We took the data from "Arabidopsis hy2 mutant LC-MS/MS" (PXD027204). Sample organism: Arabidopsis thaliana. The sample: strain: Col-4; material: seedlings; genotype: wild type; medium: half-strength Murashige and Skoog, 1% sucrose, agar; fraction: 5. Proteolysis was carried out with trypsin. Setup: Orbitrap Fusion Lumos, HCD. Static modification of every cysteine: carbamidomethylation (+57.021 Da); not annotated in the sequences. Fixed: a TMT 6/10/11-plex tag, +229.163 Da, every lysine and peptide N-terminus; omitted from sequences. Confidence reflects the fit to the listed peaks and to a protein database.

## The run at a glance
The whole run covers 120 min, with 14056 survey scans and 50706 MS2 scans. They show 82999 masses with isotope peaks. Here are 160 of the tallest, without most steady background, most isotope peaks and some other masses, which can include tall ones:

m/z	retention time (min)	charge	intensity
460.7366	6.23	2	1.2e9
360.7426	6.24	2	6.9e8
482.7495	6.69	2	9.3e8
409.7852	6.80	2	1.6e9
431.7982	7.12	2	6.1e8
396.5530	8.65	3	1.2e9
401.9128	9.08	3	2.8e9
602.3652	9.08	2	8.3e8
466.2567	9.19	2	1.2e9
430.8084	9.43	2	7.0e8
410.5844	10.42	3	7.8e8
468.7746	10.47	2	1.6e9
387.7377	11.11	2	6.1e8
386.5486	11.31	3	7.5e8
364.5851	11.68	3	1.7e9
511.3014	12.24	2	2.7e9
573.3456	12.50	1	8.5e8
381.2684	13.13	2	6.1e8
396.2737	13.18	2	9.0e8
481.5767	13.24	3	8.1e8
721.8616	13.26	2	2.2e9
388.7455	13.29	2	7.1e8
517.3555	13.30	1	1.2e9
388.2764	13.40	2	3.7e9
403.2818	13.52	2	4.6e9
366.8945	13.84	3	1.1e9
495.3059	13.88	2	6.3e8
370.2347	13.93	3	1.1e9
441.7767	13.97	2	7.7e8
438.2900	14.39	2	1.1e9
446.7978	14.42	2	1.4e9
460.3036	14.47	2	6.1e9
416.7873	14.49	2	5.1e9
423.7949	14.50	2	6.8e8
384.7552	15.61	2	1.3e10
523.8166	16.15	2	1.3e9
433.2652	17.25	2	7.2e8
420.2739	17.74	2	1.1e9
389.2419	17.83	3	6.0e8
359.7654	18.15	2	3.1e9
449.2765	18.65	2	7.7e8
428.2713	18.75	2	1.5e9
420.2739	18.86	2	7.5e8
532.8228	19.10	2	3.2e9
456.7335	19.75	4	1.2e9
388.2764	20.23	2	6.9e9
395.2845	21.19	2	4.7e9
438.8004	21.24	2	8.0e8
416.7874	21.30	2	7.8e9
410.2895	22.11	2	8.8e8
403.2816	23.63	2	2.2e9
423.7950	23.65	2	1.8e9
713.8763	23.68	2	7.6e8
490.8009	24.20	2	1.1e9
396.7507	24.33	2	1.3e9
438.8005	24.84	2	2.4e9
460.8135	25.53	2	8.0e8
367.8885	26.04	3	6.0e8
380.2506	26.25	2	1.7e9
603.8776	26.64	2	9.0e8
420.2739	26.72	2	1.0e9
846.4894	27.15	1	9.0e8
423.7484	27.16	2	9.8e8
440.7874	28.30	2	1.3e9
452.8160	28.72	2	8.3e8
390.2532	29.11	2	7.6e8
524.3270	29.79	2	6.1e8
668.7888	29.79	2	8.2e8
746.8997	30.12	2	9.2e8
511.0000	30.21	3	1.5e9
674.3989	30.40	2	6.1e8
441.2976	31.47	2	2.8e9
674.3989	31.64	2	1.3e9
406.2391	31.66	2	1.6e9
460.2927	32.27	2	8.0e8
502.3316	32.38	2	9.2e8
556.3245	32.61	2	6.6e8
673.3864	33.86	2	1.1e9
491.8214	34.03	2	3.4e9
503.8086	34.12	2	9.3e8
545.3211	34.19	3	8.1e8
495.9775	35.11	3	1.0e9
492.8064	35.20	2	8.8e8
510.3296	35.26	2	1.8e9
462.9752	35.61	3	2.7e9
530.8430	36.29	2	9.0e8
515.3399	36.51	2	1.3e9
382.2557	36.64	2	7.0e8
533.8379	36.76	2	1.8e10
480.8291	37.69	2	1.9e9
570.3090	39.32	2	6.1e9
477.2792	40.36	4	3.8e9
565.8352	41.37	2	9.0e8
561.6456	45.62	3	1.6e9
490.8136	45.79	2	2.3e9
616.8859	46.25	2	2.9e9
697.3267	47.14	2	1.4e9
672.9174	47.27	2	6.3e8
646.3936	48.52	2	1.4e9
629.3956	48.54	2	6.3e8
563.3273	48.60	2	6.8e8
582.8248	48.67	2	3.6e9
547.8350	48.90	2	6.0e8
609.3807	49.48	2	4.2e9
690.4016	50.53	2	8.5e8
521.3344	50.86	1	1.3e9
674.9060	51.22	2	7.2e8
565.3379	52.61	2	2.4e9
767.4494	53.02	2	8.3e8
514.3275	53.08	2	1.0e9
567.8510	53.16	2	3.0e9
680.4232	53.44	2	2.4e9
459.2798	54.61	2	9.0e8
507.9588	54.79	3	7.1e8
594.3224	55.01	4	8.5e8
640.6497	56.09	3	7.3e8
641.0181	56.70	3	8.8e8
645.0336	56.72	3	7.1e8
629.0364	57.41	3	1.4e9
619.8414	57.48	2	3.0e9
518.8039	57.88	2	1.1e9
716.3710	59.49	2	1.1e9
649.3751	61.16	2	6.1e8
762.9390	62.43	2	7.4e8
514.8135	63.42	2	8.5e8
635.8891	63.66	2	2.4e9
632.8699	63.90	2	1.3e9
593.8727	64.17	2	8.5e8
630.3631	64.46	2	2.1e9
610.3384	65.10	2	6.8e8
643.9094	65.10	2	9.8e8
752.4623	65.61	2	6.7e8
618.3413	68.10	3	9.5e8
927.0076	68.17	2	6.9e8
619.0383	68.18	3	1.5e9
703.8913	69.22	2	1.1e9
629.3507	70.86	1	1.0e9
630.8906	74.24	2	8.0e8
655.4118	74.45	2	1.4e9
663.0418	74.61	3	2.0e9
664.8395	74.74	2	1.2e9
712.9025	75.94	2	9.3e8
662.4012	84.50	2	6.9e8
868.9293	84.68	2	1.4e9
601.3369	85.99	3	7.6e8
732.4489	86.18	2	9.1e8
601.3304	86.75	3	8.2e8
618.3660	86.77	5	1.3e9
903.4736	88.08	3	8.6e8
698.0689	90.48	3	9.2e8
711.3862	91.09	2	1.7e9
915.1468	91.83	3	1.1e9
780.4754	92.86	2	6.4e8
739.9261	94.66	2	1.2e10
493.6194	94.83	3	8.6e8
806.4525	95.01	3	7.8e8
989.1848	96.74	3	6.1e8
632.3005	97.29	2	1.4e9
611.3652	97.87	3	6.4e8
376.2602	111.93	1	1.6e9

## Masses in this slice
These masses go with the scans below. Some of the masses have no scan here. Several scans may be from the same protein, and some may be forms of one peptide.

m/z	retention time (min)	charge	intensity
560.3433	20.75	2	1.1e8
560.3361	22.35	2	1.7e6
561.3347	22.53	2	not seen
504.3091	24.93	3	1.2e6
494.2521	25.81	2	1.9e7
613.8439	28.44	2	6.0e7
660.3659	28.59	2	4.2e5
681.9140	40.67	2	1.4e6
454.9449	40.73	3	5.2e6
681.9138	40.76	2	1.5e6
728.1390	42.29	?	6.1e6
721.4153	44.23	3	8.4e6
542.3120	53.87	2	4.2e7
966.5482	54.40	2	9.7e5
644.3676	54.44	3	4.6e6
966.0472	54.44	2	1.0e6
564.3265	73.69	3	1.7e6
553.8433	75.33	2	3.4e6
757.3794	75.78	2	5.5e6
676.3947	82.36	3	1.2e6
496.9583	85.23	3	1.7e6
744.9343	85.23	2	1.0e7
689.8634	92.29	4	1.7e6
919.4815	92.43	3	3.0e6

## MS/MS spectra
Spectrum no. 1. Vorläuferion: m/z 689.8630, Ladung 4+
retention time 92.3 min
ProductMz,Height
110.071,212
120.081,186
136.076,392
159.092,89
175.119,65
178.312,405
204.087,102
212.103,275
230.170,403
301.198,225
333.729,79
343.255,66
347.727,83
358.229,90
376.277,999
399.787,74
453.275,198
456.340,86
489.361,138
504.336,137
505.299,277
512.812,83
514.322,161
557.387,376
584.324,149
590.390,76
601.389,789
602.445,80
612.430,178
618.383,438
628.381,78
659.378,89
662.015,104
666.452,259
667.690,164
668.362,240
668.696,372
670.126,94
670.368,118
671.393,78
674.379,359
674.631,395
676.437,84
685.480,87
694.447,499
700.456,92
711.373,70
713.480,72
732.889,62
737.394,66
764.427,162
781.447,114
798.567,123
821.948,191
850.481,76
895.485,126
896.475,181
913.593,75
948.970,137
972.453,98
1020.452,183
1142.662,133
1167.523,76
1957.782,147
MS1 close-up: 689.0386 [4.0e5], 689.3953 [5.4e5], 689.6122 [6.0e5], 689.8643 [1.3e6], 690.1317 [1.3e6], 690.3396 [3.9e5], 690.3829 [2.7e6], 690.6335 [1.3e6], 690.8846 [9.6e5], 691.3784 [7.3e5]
Match: GAFLYDNNGYQDFHALVPQK with an M+1 precursor
Probability: 75%
Runners-up: GAFLYDNN[Deamidated]GYQDFHALVPQK - 15%
Either deamidation, or the instrument picked a heavier isotope.
Assigned peaks for the leading candidate: y1 376.277 | y2 504.336 | y3 601.389 | y3++ 301.198 | y4 700.456 | b2 358.229 | b3 505.299 | b4 618.383 | b5 781.447 | b6 896.475 | a4 590.390 | immonium H 110.071 | immonium F 120.081 | immonium Y 136.076 | cleaved tag 230.170

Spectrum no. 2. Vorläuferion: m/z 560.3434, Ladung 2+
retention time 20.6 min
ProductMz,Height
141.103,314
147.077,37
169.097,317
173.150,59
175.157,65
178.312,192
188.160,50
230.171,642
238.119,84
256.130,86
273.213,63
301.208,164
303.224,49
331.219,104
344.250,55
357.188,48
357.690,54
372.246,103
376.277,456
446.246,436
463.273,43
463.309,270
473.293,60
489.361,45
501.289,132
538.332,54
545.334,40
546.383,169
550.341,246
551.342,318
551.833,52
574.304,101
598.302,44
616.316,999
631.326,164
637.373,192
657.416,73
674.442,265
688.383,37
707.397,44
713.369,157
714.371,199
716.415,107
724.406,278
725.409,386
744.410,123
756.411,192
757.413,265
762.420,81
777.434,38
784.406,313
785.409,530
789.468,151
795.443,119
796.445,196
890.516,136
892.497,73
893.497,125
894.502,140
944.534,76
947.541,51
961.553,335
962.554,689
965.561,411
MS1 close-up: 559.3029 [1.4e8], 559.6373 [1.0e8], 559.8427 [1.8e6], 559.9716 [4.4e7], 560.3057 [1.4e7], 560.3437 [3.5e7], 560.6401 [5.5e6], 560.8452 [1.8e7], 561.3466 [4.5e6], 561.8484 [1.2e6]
Match: unidentified
Part of the spectrum fits: AAEDPAPASSSSK/3 at m/z 559.30, with b2 372.246 | y1 376.277 | y2 463.309 | b3 501.289 | y3 550.341 | b4 616.316 | y4 637.373 | b5 713.369 | y5 724.406 | b6 784.406 | y6 795.443 | y7 892.497

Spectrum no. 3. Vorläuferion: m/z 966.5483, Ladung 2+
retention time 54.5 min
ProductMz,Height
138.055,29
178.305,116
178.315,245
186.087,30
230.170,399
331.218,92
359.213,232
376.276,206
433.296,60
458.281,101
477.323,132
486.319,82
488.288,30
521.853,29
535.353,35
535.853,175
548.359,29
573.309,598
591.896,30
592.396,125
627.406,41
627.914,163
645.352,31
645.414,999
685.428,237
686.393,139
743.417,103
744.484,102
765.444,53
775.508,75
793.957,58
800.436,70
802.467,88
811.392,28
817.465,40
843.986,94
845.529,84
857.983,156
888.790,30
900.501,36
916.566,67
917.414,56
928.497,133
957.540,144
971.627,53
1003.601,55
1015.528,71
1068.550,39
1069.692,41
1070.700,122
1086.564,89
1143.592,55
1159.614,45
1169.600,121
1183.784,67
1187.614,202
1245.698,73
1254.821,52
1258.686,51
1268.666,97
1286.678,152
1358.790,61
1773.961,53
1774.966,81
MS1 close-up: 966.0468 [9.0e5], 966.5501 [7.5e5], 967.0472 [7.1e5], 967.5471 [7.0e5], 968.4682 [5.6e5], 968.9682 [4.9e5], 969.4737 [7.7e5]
Match: EVDLGGQSATVPATK with an M+1 precursor
Probability: 99%
Assigned peaks: y1 376.276 | y2 477.323 | y3 548.359 | y4 645.414 | y5 744.484 | y6 845.529 | y7 916.566 | y8 1003.601 | y11 1245.698 | y12 1358.790 | b1 359.213 | b2 458.281 | b3 573.309 | b4 686.393 | b5 743.417 | b6 800.436 | b7 928.497 | b8 1015.528 | b9 1086.564 | b10 1187.614 | b11 1286.678 | y4-H2O 627.406 | b9-H2O 1068.550 | b10-H2O 1169.600 | b11-H2O 1268.666 | a1 331.218 | a7 900.501 | a10 1159.614 | a11 1258.686 | precursor-NH3++ 957.540 | internal GQ 186.087 | cleaved tag 230.170

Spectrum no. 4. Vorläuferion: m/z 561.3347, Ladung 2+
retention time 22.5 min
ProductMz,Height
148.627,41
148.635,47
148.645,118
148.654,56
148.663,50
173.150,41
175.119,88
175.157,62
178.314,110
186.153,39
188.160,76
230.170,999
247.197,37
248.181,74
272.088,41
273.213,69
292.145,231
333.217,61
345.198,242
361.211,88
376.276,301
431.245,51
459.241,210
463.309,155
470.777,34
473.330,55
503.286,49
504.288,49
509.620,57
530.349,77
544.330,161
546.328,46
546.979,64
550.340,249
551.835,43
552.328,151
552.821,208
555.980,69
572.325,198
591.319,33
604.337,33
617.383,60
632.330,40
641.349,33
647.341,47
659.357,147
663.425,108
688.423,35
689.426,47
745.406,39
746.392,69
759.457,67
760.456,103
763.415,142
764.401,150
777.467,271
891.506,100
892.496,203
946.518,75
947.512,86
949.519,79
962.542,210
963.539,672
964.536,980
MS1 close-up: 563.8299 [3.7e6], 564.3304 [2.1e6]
Match: MAASGPK with an M+2 precursor
Probability: 90%
Assigned peaks: y1 376.276 | y2 473.330 | y3 530.349 | y4 617.383 | y5 688.423 | y6 759.457 | b1 361.211 | b3 503.286 | b5 647.341 | a1 333.217 | cleaved tag 230.170 | b3 isotope 504.288 | y5 isotope 689.426 | y6 isotope 760.456

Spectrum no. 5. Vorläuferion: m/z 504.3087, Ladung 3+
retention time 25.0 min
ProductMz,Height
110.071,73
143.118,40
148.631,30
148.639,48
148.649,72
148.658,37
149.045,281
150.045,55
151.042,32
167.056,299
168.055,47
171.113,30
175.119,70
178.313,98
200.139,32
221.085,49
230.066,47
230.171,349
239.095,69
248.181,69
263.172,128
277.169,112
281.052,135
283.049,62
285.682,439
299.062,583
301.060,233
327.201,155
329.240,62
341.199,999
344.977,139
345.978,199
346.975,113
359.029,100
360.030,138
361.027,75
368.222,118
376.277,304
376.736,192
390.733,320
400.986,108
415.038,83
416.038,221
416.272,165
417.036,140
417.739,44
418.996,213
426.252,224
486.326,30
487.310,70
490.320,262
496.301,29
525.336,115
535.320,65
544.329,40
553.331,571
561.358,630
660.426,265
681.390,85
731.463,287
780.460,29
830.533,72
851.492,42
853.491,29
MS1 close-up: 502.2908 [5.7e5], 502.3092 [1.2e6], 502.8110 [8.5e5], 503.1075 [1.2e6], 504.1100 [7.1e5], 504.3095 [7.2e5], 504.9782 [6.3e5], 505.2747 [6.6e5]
Match: VSHQVAVANK
Probability: 99%
Assigned peaks: y1 376.277 | y2 490.320 | y3 561.358 | y4 660.426 | y5 731.463 | y6 830.533 | b1 329.240 | b2 416.272 | b3 553.331 | b3++ 277.169 | b4 681.390 | b4++ 341.199 | b5 780.460 | b5++ 390.733 | b6 851.492 | b6++ 426.252 | y3-NH3 544.329 | b3-H2O 535.320 | b6-NH3++ 417.739 | a3 525.336 | internal VA-CO 143.118 | internal VA 171.113 | immonium H 110.071 | cleaved tag 230.171

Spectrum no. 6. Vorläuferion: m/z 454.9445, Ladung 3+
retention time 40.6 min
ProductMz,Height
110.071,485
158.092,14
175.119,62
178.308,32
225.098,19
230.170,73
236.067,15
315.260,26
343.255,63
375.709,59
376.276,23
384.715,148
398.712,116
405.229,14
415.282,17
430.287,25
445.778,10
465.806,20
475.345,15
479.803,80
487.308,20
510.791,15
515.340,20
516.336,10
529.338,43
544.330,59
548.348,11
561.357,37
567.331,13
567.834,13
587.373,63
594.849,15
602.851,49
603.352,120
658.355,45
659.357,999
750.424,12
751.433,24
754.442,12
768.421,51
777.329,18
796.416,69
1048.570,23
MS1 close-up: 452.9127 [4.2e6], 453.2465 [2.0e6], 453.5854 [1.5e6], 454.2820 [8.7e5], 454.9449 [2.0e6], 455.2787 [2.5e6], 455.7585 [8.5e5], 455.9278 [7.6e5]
Match: LKEEVMR
Probability: 90%
Assigned peaks: y1 175.119 | y3 405.229 | y6++ 510.791 | b1 343.255 | b3++ 415.282 | b4++ 479.803 | b5++ 529.338 | y1-NH3 158.092 | a1 315.260 | cleaved tag 230.170

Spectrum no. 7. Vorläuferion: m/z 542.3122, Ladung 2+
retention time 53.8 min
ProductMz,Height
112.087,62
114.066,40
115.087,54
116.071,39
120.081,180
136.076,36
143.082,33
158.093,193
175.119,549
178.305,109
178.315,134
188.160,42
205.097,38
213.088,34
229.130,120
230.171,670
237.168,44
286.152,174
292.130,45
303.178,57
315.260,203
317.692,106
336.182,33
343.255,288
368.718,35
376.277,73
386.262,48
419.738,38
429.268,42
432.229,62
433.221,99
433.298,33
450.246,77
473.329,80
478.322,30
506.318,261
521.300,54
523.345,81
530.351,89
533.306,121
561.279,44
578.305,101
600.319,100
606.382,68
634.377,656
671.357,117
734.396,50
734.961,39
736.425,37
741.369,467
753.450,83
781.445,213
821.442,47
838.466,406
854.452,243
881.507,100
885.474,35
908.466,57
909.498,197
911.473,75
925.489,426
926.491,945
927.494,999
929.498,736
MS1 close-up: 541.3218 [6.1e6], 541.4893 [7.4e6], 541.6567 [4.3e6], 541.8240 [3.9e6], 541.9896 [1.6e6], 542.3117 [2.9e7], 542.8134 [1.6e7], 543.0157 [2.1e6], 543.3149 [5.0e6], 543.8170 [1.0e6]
Match: LYQFGAR
Probability: 99%
Assigned peaks: y1 175.119 | y3 303.178 | y4 450.246 | y5 578.305 | y6 741.369 | b1 343.255 | b2 506.318 | b3 634.377 | b4 781.445 | b5 838.466 | b6 909.498 | y1-NH3 158.093 | y2-NH3 229.130 | y3-NH3 286.152 | y4-NH3 433.221 | y5-NH3 561.279 | b5-NH3 821.442 | a1 315.260 | a2 478.322 | a3 606.382 | a4 753.450 | a6 881.507 | precursor-H2O++ 533.306 | internal FG 205.097 | internal YQ 292.130 | immonium R-NH3 112.087 | immonium F 120.081 | immonium Y 136.076 | cleaved tag 230.171

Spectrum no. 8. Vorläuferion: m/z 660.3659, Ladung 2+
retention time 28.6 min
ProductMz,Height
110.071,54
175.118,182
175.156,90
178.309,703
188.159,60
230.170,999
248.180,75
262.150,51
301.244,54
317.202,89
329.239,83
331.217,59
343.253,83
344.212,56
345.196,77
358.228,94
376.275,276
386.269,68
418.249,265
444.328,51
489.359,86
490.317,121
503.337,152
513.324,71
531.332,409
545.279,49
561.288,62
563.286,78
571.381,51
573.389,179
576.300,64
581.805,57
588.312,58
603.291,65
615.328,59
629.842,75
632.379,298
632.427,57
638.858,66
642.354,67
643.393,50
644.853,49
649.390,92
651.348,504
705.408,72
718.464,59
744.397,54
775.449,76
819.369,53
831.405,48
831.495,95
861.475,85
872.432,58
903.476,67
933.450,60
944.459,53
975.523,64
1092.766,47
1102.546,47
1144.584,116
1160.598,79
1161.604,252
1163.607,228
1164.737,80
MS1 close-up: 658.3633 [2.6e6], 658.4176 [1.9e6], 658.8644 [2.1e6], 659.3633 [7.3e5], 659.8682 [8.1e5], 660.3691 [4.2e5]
Match: none found

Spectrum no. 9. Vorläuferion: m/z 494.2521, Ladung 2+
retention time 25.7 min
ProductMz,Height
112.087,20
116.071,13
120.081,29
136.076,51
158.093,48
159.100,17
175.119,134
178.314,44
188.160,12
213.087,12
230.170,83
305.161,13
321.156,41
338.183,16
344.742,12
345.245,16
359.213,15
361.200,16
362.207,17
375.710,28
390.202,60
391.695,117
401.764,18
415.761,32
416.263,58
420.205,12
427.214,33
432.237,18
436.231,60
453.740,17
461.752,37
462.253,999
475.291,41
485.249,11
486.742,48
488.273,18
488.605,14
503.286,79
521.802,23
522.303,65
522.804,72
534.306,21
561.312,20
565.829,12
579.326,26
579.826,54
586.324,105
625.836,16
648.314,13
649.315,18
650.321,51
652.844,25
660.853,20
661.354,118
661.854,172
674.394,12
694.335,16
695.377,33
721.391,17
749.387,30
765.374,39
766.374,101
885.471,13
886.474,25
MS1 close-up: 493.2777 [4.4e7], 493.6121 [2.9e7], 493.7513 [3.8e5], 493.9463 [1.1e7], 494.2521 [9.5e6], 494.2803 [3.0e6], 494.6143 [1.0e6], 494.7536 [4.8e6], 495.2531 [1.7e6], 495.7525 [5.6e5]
Match: none found

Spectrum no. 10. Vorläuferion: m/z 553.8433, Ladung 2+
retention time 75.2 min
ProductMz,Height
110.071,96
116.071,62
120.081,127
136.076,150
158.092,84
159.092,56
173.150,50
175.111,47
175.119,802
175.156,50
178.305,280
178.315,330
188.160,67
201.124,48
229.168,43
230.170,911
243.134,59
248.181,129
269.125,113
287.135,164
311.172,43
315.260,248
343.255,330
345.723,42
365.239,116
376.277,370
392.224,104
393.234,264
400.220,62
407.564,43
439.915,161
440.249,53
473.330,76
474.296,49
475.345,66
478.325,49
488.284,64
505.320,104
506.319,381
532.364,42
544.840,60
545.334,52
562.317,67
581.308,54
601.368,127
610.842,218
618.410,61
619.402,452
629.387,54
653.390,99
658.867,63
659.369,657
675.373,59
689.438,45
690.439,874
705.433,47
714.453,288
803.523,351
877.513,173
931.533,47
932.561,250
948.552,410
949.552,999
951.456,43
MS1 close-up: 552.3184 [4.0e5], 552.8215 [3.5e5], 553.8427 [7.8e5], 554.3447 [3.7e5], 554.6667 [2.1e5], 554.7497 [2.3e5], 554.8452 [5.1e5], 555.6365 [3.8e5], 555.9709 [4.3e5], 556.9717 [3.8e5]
Match: YLLALER
Probability: 99%
Assigned peaks: y1 175.119 | y4 488.284 | y5 601.368 | y6 714.453 | b1 393.234 | b2 506.319 | b3 619.402 | b4 690.439 | b5 803.523 | b6 932.561 | y1-NH3 158.092 | y2-NH3 287.135 | y3-NH3 400.220 | a1 365.239 | a2 478.325 | precursor-H2O++ 544.840 | precursor-NH3++ 545.334 | immonium Y 136.076 | cleaved tag 230.170

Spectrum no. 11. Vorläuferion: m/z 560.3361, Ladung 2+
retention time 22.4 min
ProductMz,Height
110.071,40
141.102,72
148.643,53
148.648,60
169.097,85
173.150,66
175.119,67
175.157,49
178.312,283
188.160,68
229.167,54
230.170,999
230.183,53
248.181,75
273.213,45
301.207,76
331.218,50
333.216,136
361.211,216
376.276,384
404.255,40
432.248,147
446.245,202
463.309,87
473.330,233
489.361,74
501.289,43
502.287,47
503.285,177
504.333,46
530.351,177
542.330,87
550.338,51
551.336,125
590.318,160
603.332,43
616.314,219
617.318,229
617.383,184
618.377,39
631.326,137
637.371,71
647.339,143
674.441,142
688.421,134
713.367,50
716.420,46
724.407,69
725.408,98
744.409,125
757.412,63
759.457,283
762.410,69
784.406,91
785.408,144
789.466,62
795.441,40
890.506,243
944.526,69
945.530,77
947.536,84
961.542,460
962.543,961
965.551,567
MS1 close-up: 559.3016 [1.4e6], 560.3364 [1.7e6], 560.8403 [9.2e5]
Match: MAASGPK
Probability: 95%
Assigned peaks: y1 376.276 | y2 473.330 | y3 530.351 | y4 617.383 | y5 688.421 | y6 759.457 | b1 361.211 | b2 432.248 | b3 503.285 | b4 590.318 | b5 647.339 | a1 333.216 | a2 404.255 | cleaved tag 230.170
Probable co-eluting peptide: AAEDPAPASSSSK/3 at m/z 559.30, with y2 463.309 | b3 501.289 | y3 550.338 | b4 616.314 | y4 637.371 | b5 713.367 | y5 724.407 | b6 784.406 | y6 795.441

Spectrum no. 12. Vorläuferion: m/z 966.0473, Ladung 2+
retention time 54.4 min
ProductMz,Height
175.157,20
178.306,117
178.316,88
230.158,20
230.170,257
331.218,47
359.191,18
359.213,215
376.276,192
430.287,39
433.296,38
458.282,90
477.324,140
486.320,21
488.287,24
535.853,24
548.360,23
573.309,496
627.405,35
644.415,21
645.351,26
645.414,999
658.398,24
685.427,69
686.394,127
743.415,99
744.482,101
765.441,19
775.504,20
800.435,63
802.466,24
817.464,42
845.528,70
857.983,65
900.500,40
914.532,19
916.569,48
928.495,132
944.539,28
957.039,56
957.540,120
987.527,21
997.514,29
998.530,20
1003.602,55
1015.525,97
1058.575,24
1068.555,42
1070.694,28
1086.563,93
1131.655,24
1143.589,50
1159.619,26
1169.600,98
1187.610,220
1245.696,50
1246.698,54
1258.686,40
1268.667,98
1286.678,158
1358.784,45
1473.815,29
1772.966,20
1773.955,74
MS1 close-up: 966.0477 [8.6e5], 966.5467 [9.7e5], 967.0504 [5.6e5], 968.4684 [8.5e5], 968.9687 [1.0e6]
Match: EVDLGGQSATVPATK
Probability: 99%
Assigned peaks: y1 376.276 | y2 477.324 | y3 548.360 | y4 645.414 | y5 744.482 | y6 845.528 | y7 916.569 | y8 1003.602 | y9 1131.655 | y11 1245.696 | y12 1358.784 | y13 1473.815 | b1 359.213 | b2 458.282 | b3 573.309 | b4 686.394 | b5 743.415 | b6 800.435 | b7 928.495 | b8 1015.525 | b9 1086.563 | b10 1187.610 | b11 1286.678 | y4-H2O 627.405 | b8-H2O 997.514 | b9-H2O 1068.555 | b10-H2O 1169.600 | b11-H2O 1268.667 | a1 331.218 | a2 430.287 | a4 658.398 | a7 900.500 | a8 987.527 | a9 1058.575 | a10 1159.619 | a11 1258.686 | precursor-H2O++ 957.039 | precursor-NH3++ 957.540 | internal SATV 359.191 | cleaved tag 230.170 | y11 isotope 1246.698

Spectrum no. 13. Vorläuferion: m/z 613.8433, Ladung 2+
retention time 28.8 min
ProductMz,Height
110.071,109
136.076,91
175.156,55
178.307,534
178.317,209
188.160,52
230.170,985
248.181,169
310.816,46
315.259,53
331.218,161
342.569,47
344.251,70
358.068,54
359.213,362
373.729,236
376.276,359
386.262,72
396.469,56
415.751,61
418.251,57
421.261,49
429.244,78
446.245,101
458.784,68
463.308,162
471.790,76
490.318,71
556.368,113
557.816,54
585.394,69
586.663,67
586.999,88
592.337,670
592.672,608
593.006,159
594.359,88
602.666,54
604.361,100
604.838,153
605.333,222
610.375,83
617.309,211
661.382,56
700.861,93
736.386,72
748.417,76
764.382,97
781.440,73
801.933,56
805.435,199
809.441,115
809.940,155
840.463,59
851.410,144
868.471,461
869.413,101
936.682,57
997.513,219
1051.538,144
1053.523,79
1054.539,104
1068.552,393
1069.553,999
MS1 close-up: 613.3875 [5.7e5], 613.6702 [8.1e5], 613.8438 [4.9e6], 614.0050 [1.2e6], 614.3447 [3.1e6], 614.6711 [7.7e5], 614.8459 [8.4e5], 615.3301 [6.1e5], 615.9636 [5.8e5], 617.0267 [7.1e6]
Match: ESGNFSK
Probability: 60%
Assigned peaks: y1 376.276 | y2 463.308 | y3 610.375 | y5 781.440 | y6 868.471 | b1 359.213 | b2 446.245 | b4 617.309 | b5 764.382 | b6 851.410 | a1 331.218 | a2 418.251 | a5 736.386 | precursor-H2O++ 604.838 | precursor-NH3++ 605.333 | cleaved tag 230.170

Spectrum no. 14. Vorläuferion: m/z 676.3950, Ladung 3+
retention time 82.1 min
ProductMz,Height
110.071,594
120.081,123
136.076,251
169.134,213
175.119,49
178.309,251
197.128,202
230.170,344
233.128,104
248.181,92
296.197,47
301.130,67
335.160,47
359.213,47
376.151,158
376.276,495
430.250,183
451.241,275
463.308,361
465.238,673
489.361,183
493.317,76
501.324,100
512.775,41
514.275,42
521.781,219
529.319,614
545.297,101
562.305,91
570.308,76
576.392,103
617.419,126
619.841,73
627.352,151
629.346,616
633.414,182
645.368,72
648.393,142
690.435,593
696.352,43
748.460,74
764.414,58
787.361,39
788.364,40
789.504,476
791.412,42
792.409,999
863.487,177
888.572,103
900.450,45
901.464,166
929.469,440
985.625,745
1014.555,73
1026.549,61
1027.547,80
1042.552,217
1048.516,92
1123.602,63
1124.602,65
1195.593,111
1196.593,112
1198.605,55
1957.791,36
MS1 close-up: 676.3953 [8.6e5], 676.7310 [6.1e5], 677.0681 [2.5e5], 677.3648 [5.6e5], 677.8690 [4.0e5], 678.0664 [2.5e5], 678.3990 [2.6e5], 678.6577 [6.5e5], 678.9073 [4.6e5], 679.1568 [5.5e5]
Match: NGLDYHLPVVGGISK
Probability: 99%
Assigned peaks: y1 376.276 | y2 463.308 | y3 576.392 | y4 633.414 | y5 690.435 | y6 789.504 | y7 888.572 | y8 985.625 | y8++ 493.317 | b4 629.346 | b5 792.409 | b6 929.469 | b6++ 465.238 | b7 1042.552 | b7++ 521.781 | b8++ 570.308 | b9++ 619.841 | b7-H2O++ 512.775 | a5 764.414 | a7 1014.555 | internal PV-CO 169.134 | internal PV 197.128 | internal PVV 296.197 | internal YH 301.130 | immonium H 110.071 | immonium Y 136.076 | cleaved tag 230.170

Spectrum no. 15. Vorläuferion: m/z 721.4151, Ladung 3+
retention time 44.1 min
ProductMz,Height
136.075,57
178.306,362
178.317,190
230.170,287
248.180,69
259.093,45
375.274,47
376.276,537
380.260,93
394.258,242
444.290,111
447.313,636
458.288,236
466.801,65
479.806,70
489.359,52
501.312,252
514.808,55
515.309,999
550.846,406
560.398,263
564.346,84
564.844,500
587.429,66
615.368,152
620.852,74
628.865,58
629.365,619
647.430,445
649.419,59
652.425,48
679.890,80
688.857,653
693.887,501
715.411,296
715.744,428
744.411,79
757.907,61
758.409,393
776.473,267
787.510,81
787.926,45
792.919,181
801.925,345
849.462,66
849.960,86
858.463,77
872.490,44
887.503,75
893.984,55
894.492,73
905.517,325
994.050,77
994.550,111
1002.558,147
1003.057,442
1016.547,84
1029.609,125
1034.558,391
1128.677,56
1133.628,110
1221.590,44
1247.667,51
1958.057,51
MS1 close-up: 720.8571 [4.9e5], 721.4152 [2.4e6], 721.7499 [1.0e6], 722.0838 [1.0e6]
Match: KAEQNVEEESLAK
Probability: 99%
Assigned peaks: y1 376.276 | y2 447.313 | y3 560.398 | y4 647.430 | y5 776.473 | y6 905.517 | y7 1034.558 | y8 1133.628 | y9 1247.667 | b1 587.429 | b3 787.510 | b3++ 394.258 | b4++ 458.288 | b5 1029.609 | b5++ 515.309 | b6 1128.677 | b6++ 564.844 | b7++ 629.365 | b8++ 693.887 | b9++ 758.409 | b10++ 801.925 | b11++ 858.463 | b12++ 893.984 | y6-H2O 887.503 | y7-H2O 1016.547 | b7-NH3++ 620.852 | b10-H2O++ 792.919 | b11-H2O++ 849.462 | b11-NH3++ 849.960 | precursor-H2O+++ 715.411 | precursor-NH3+++ 715.744 | internal EE 259.093 | cleaved tag 230.170 | b12++ isotope 894.492

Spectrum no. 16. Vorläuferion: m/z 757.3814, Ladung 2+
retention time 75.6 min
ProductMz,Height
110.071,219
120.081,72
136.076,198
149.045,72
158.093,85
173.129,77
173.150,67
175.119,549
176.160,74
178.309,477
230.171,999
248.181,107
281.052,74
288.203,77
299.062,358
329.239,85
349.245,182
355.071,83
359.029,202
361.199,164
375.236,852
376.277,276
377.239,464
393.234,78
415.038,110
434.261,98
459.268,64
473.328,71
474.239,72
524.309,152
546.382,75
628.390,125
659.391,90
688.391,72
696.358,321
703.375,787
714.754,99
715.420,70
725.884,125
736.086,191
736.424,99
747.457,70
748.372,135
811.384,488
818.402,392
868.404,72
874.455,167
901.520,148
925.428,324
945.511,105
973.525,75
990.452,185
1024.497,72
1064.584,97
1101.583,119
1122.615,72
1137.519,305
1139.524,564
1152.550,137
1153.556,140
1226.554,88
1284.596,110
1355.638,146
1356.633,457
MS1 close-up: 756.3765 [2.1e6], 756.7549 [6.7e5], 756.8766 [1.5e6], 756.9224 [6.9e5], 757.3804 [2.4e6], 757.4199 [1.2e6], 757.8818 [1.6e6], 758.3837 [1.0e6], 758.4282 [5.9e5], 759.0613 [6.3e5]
Match: FFGDDGGVDSIR
Probability: 99%
Assigned peaks: y1 175.119 | y2 288.203 | y3 375.236 | y7 703.375 | y8 818.402 | y10 990.452 | y11 1137.519 | b1 377.239 | b2 524.309 | b4 696.358 | b5 811.384 | b6 868.404 | b7 925.428 | b8 1024.497 | b9 1139.524 | b10 1226.554 | y1-NH3 158.093 | a1 349.245 | precursor-H2O++ 748.372 | immonium F 120.081 | cleaved tag 230.171

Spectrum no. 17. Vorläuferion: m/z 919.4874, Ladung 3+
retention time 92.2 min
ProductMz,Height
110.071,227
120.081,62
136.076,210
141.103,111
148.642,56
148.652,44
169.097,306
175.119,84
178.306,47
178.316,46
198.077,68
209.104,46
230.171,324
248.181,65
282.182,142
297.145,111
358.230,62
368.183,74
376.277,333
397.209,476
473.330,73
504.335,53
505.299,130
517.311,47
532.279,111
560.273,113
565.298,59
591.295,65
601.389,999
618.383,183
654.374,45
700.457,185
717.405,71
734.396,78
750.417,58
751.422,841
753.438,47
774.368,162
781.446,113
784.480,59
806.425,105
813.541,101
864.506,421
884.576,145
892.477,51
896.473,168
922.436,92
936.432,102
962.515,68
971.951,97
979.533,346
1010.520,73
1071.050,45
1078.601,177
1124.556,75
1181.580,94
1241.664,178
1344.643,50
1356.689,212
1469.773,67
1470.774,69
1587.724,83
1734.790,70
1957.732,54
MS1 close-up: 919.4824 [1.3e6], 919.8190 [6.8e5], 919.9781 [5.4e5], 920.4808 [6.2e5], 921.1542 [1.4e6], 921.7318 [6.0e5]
Match: GAFLYDNNGYQDFHALVPQK with an M+1 precursor
Probability: 90%
Assigned peaks: y1 376.277 | y2 504.335 | y3 601.389 | y4 700.457 | y5 813.541 | y6 884.576 | b2 358.230 | b3 505.299 | b4 618.383 | b5 781.446 | b6 896.473 | b7 1010.520 | b8 1124.556 | b9 1181.580 | b10 1344.643 | b12 1587.724 | b13 1734.790 | b14++ 936.432 | b15++ 971.951 | immonium H 110.071 | immonium F 120.081 | immonium Y 136.076 | cleaved tag 230.171

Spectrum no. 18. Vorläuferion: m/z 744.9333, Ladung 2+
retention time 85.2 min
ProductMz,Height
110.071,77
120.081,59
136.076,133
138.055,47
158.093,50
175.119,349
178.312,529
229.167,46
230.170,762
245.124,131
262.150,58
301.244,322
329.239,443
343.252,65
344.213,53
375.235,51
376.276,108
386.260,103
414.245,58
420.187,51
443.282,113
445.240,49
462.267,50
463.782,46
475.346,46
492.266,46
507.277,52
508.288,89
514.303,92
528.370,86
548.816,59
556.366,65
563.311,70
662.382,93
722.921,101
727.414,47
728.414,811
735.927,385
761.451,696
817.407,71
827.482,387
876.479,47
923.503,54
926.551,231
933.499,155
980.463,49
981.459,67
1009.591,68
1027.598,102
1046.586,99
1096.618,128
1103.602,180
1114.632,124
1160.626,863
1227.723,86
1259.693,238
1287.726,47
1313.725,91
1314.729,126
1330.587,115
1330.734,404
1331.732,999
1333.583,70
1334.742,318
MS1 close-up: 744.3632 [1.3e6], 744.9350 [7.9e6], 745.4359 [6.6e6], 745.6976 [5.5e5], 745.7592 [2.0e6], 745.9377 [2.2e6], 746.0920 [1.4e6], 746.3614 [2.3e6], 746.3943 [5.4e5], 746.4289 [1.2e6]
Match: VGGLGDVVTSLSR
Probability: 99%
Assigned peaks: y1 175.119 | y2 262.150 | y3 375.235 | y4 462.267 | y5 563.311 | y6 662.382 | y7 761.451 | y8 876.479 | y9 933.499 | y10 1046.586 | y11 1103.602 | y12 1160.626 | b1 329.239 | b2 386.260 | b3 443.282 | b4 556.366 | b6 728.414 | b7 827.482 | b8 926.551 | b9 1027.598 | b10 1114.632 | b11 1227.723 | y1-NH3 158.093 | y2-NH3 245.124 | y4-NH3 445.240 | b9-H2O 1009.591 | b10-H2O 1096.618 | a1 301.244 | a4 528.370 | precursor-H2O++ 735.927 | cleaved tag 230.170

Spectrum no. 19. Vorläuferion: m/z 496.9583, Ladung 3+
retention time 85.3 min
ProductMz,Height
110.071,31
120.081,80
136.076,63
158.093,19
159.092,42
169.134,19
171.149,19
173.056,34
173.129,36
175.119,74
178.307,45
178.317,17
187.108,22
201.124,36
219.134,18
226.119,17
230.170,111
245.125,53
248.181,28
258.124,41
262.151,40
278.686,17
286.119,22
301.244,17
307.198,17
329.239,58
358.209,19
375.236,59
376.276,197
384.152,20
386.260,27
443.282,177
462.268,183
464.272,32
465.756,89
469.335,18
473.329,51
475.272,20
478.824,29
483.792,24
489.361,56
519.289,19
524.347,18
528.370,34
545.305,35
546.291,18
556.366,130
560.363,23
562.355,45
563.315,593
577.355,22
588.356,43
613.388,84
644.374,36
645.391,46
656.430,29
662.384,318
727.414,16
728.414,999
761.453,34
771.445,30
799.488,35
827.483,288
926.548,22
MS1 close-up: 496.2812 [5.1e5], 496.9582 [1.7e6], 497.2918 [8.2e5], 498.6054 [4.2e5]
The same neutral mass as scan 18, at another charge and at about the same time. Recurring here: scan 18's b8, y1, y2, y3, y4, y5, y6 and y7.
Match: VGGLGDVVTSLSR
Probability: 99%
Assigned peaks: y1 175.119 | y2 262.151 | y3 375.236 | y4 462.268 | y5 563.315 | y6 662.384 | y7 761.453 | b1 329.239 | b2 386.260 | b3 443.282 | b4 556.366 | b5 613.388 | b6 728.414 | b7 827.483 | b8 926.548 | y1-NH3 158.093 | y2-NH3 245.125 | y3-NH3 358.209 | y5-H2O 545.305 | y5-NH3 546.291 | y6-H2O 644.374 | a1 301.244 | a4 528.370 | a7 799.488 | internal GD 173.056 | internal VT-CO 173.129 | internal VT 201.124 | cleaved tag 230.170

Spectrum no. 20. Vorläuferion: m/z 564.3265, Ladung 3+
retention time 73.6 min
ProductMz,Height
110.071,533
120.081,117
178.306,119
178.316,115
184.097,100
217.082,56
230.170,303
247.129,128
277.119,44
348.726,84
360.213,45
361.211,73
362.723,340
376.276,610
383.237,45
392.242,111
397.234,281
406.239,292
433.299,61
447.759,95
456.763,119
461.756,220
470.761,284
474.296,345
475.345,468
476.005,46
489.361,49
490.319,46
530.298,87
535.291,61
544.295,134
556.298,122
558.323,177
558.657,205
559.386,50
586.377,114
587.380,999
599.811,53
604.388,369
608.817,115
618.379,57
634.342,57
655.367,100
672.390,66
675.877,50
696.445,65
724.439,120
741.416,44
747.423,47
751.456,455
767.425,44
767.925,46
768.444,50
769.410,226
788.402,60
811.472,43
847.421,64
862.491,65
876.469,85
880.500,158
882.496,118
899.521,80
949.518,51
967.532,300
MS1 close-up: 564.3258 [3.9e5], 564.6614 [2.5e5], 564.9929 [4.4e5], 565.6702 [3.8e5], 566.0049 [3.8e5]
Match: MLLHSEFEVK
Probability: 99%
Assigned peaks: y1 376.276 | y2 475.345 | y3 604.388 | y4 751.456 | y5 880.500 | y6 967.532 | b1 361.211 | b2 474.296 | b3 587.380 | b4 724.439 | b4++ 362.723 | b5 811.472 | b5++ 406.239 | b6++ 470.761 | b7++ 544.295 | b8++ 608.817 | y3-H2O 586.377 | y5-H2O 862.491 | y6-H2O 949.518 | b5-H2O++ 397.234 | b6-H2O++ 461.756 | b7-H2O++ 535.291 | b8-H2O++ 599.811 | a3 559.386 | a4 696.445 | precursor-H2O+++ 558.323 | internal SE 217.082 | internal EF 277.119 | immonium H 110.071 | immonium F 120.081 | cleaved tag 230.170 | precursor-H2O+++ isotope 558.657

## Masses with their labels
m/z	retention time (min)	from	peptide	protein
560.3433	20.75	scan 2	not assigned	-
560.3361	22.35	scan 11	MAASGPK	SS3
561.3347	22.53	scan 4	MAASGPK with an M+2 precursor	SS3
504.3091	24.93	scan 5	VSHQVAVANK	hypothetical protein (A0A7G2F229)
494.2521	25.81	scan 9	not assigned	-
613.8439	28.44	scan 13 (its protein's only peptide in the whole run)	ESGNFSK (uncertain)	PLIM2B (or a close relative), if the peptide is right (rests on one peptide)
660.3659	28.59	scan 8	not assigned	-
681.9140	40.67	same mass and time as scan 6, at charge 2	LKEEVMR	SS3
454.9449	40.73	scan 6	LKEEVMR	SS3
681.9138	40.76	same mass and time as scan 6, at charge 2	LKEEVMR	SS3
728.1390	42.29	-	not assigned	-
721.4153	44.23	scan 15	KAEQNVEEESLAK	hypothetical protein (A0A7G2F229)
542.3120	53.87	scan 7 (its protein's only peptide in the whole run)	LYQFGAR	At1g33811 (rests on one peptide)
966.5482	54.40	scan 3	EVDLGGQSATVPATK with an M+1 precursor	hypothetical protein (A0A7G2F229)
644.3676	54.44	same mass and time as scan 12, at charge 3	EVDLGGQSATVPATK	hypothetical protein (A0A7G2F229)
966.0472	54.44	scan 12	EVDLGGQSATVPATK	hypothetical protein (A0A7G2F229)
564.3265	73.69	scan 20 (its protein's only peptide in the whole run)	MLLHSEFEVK	HDA15 (rests on one peptide)
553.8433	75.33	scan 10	YLLALER	hypothetical protein (A0A7G2F229) (or a close relative)
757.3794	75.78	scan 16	FFGDDGGVDSIR	hypothetical protein (A0A7G2F229)
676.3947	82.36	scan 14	NGLDYHLPVVGGISK	SS3
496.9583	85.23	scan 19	VGGLGDVVTSLSR	SS3
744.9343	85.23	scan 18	VGGLGDVVTSLSR	SS3
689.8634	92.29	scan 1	GAFLYDNNGYQDFHALVPQK with an M+1 precursor (uncertain)	SS3
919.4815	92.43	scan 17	GAFLYDNNGYQDFHALVPQK with an M+1 precursor	SS3

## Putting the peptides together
- Scans 1, 4, 6, 11, 14, 17, 18 and 19: 5 peptides of Starch synthase 3, chloroplastic/amyloplastic (SS3, F4IAG2). These scans cover residues 18-24, 407-426, 450-456, 576-590 and 609-621 of its 1042 residues.
- Scans 3, 5, 10, 12, 15 and 16: 5 peptides of hypothetical protein (AT9943_LOCUS16530, A0A7G2F229). These scans cover residues 258-267, 369-375, 584-596, 605-619 and 670-681 of its 828 residues. 1 of the peptides could also come from a close relative.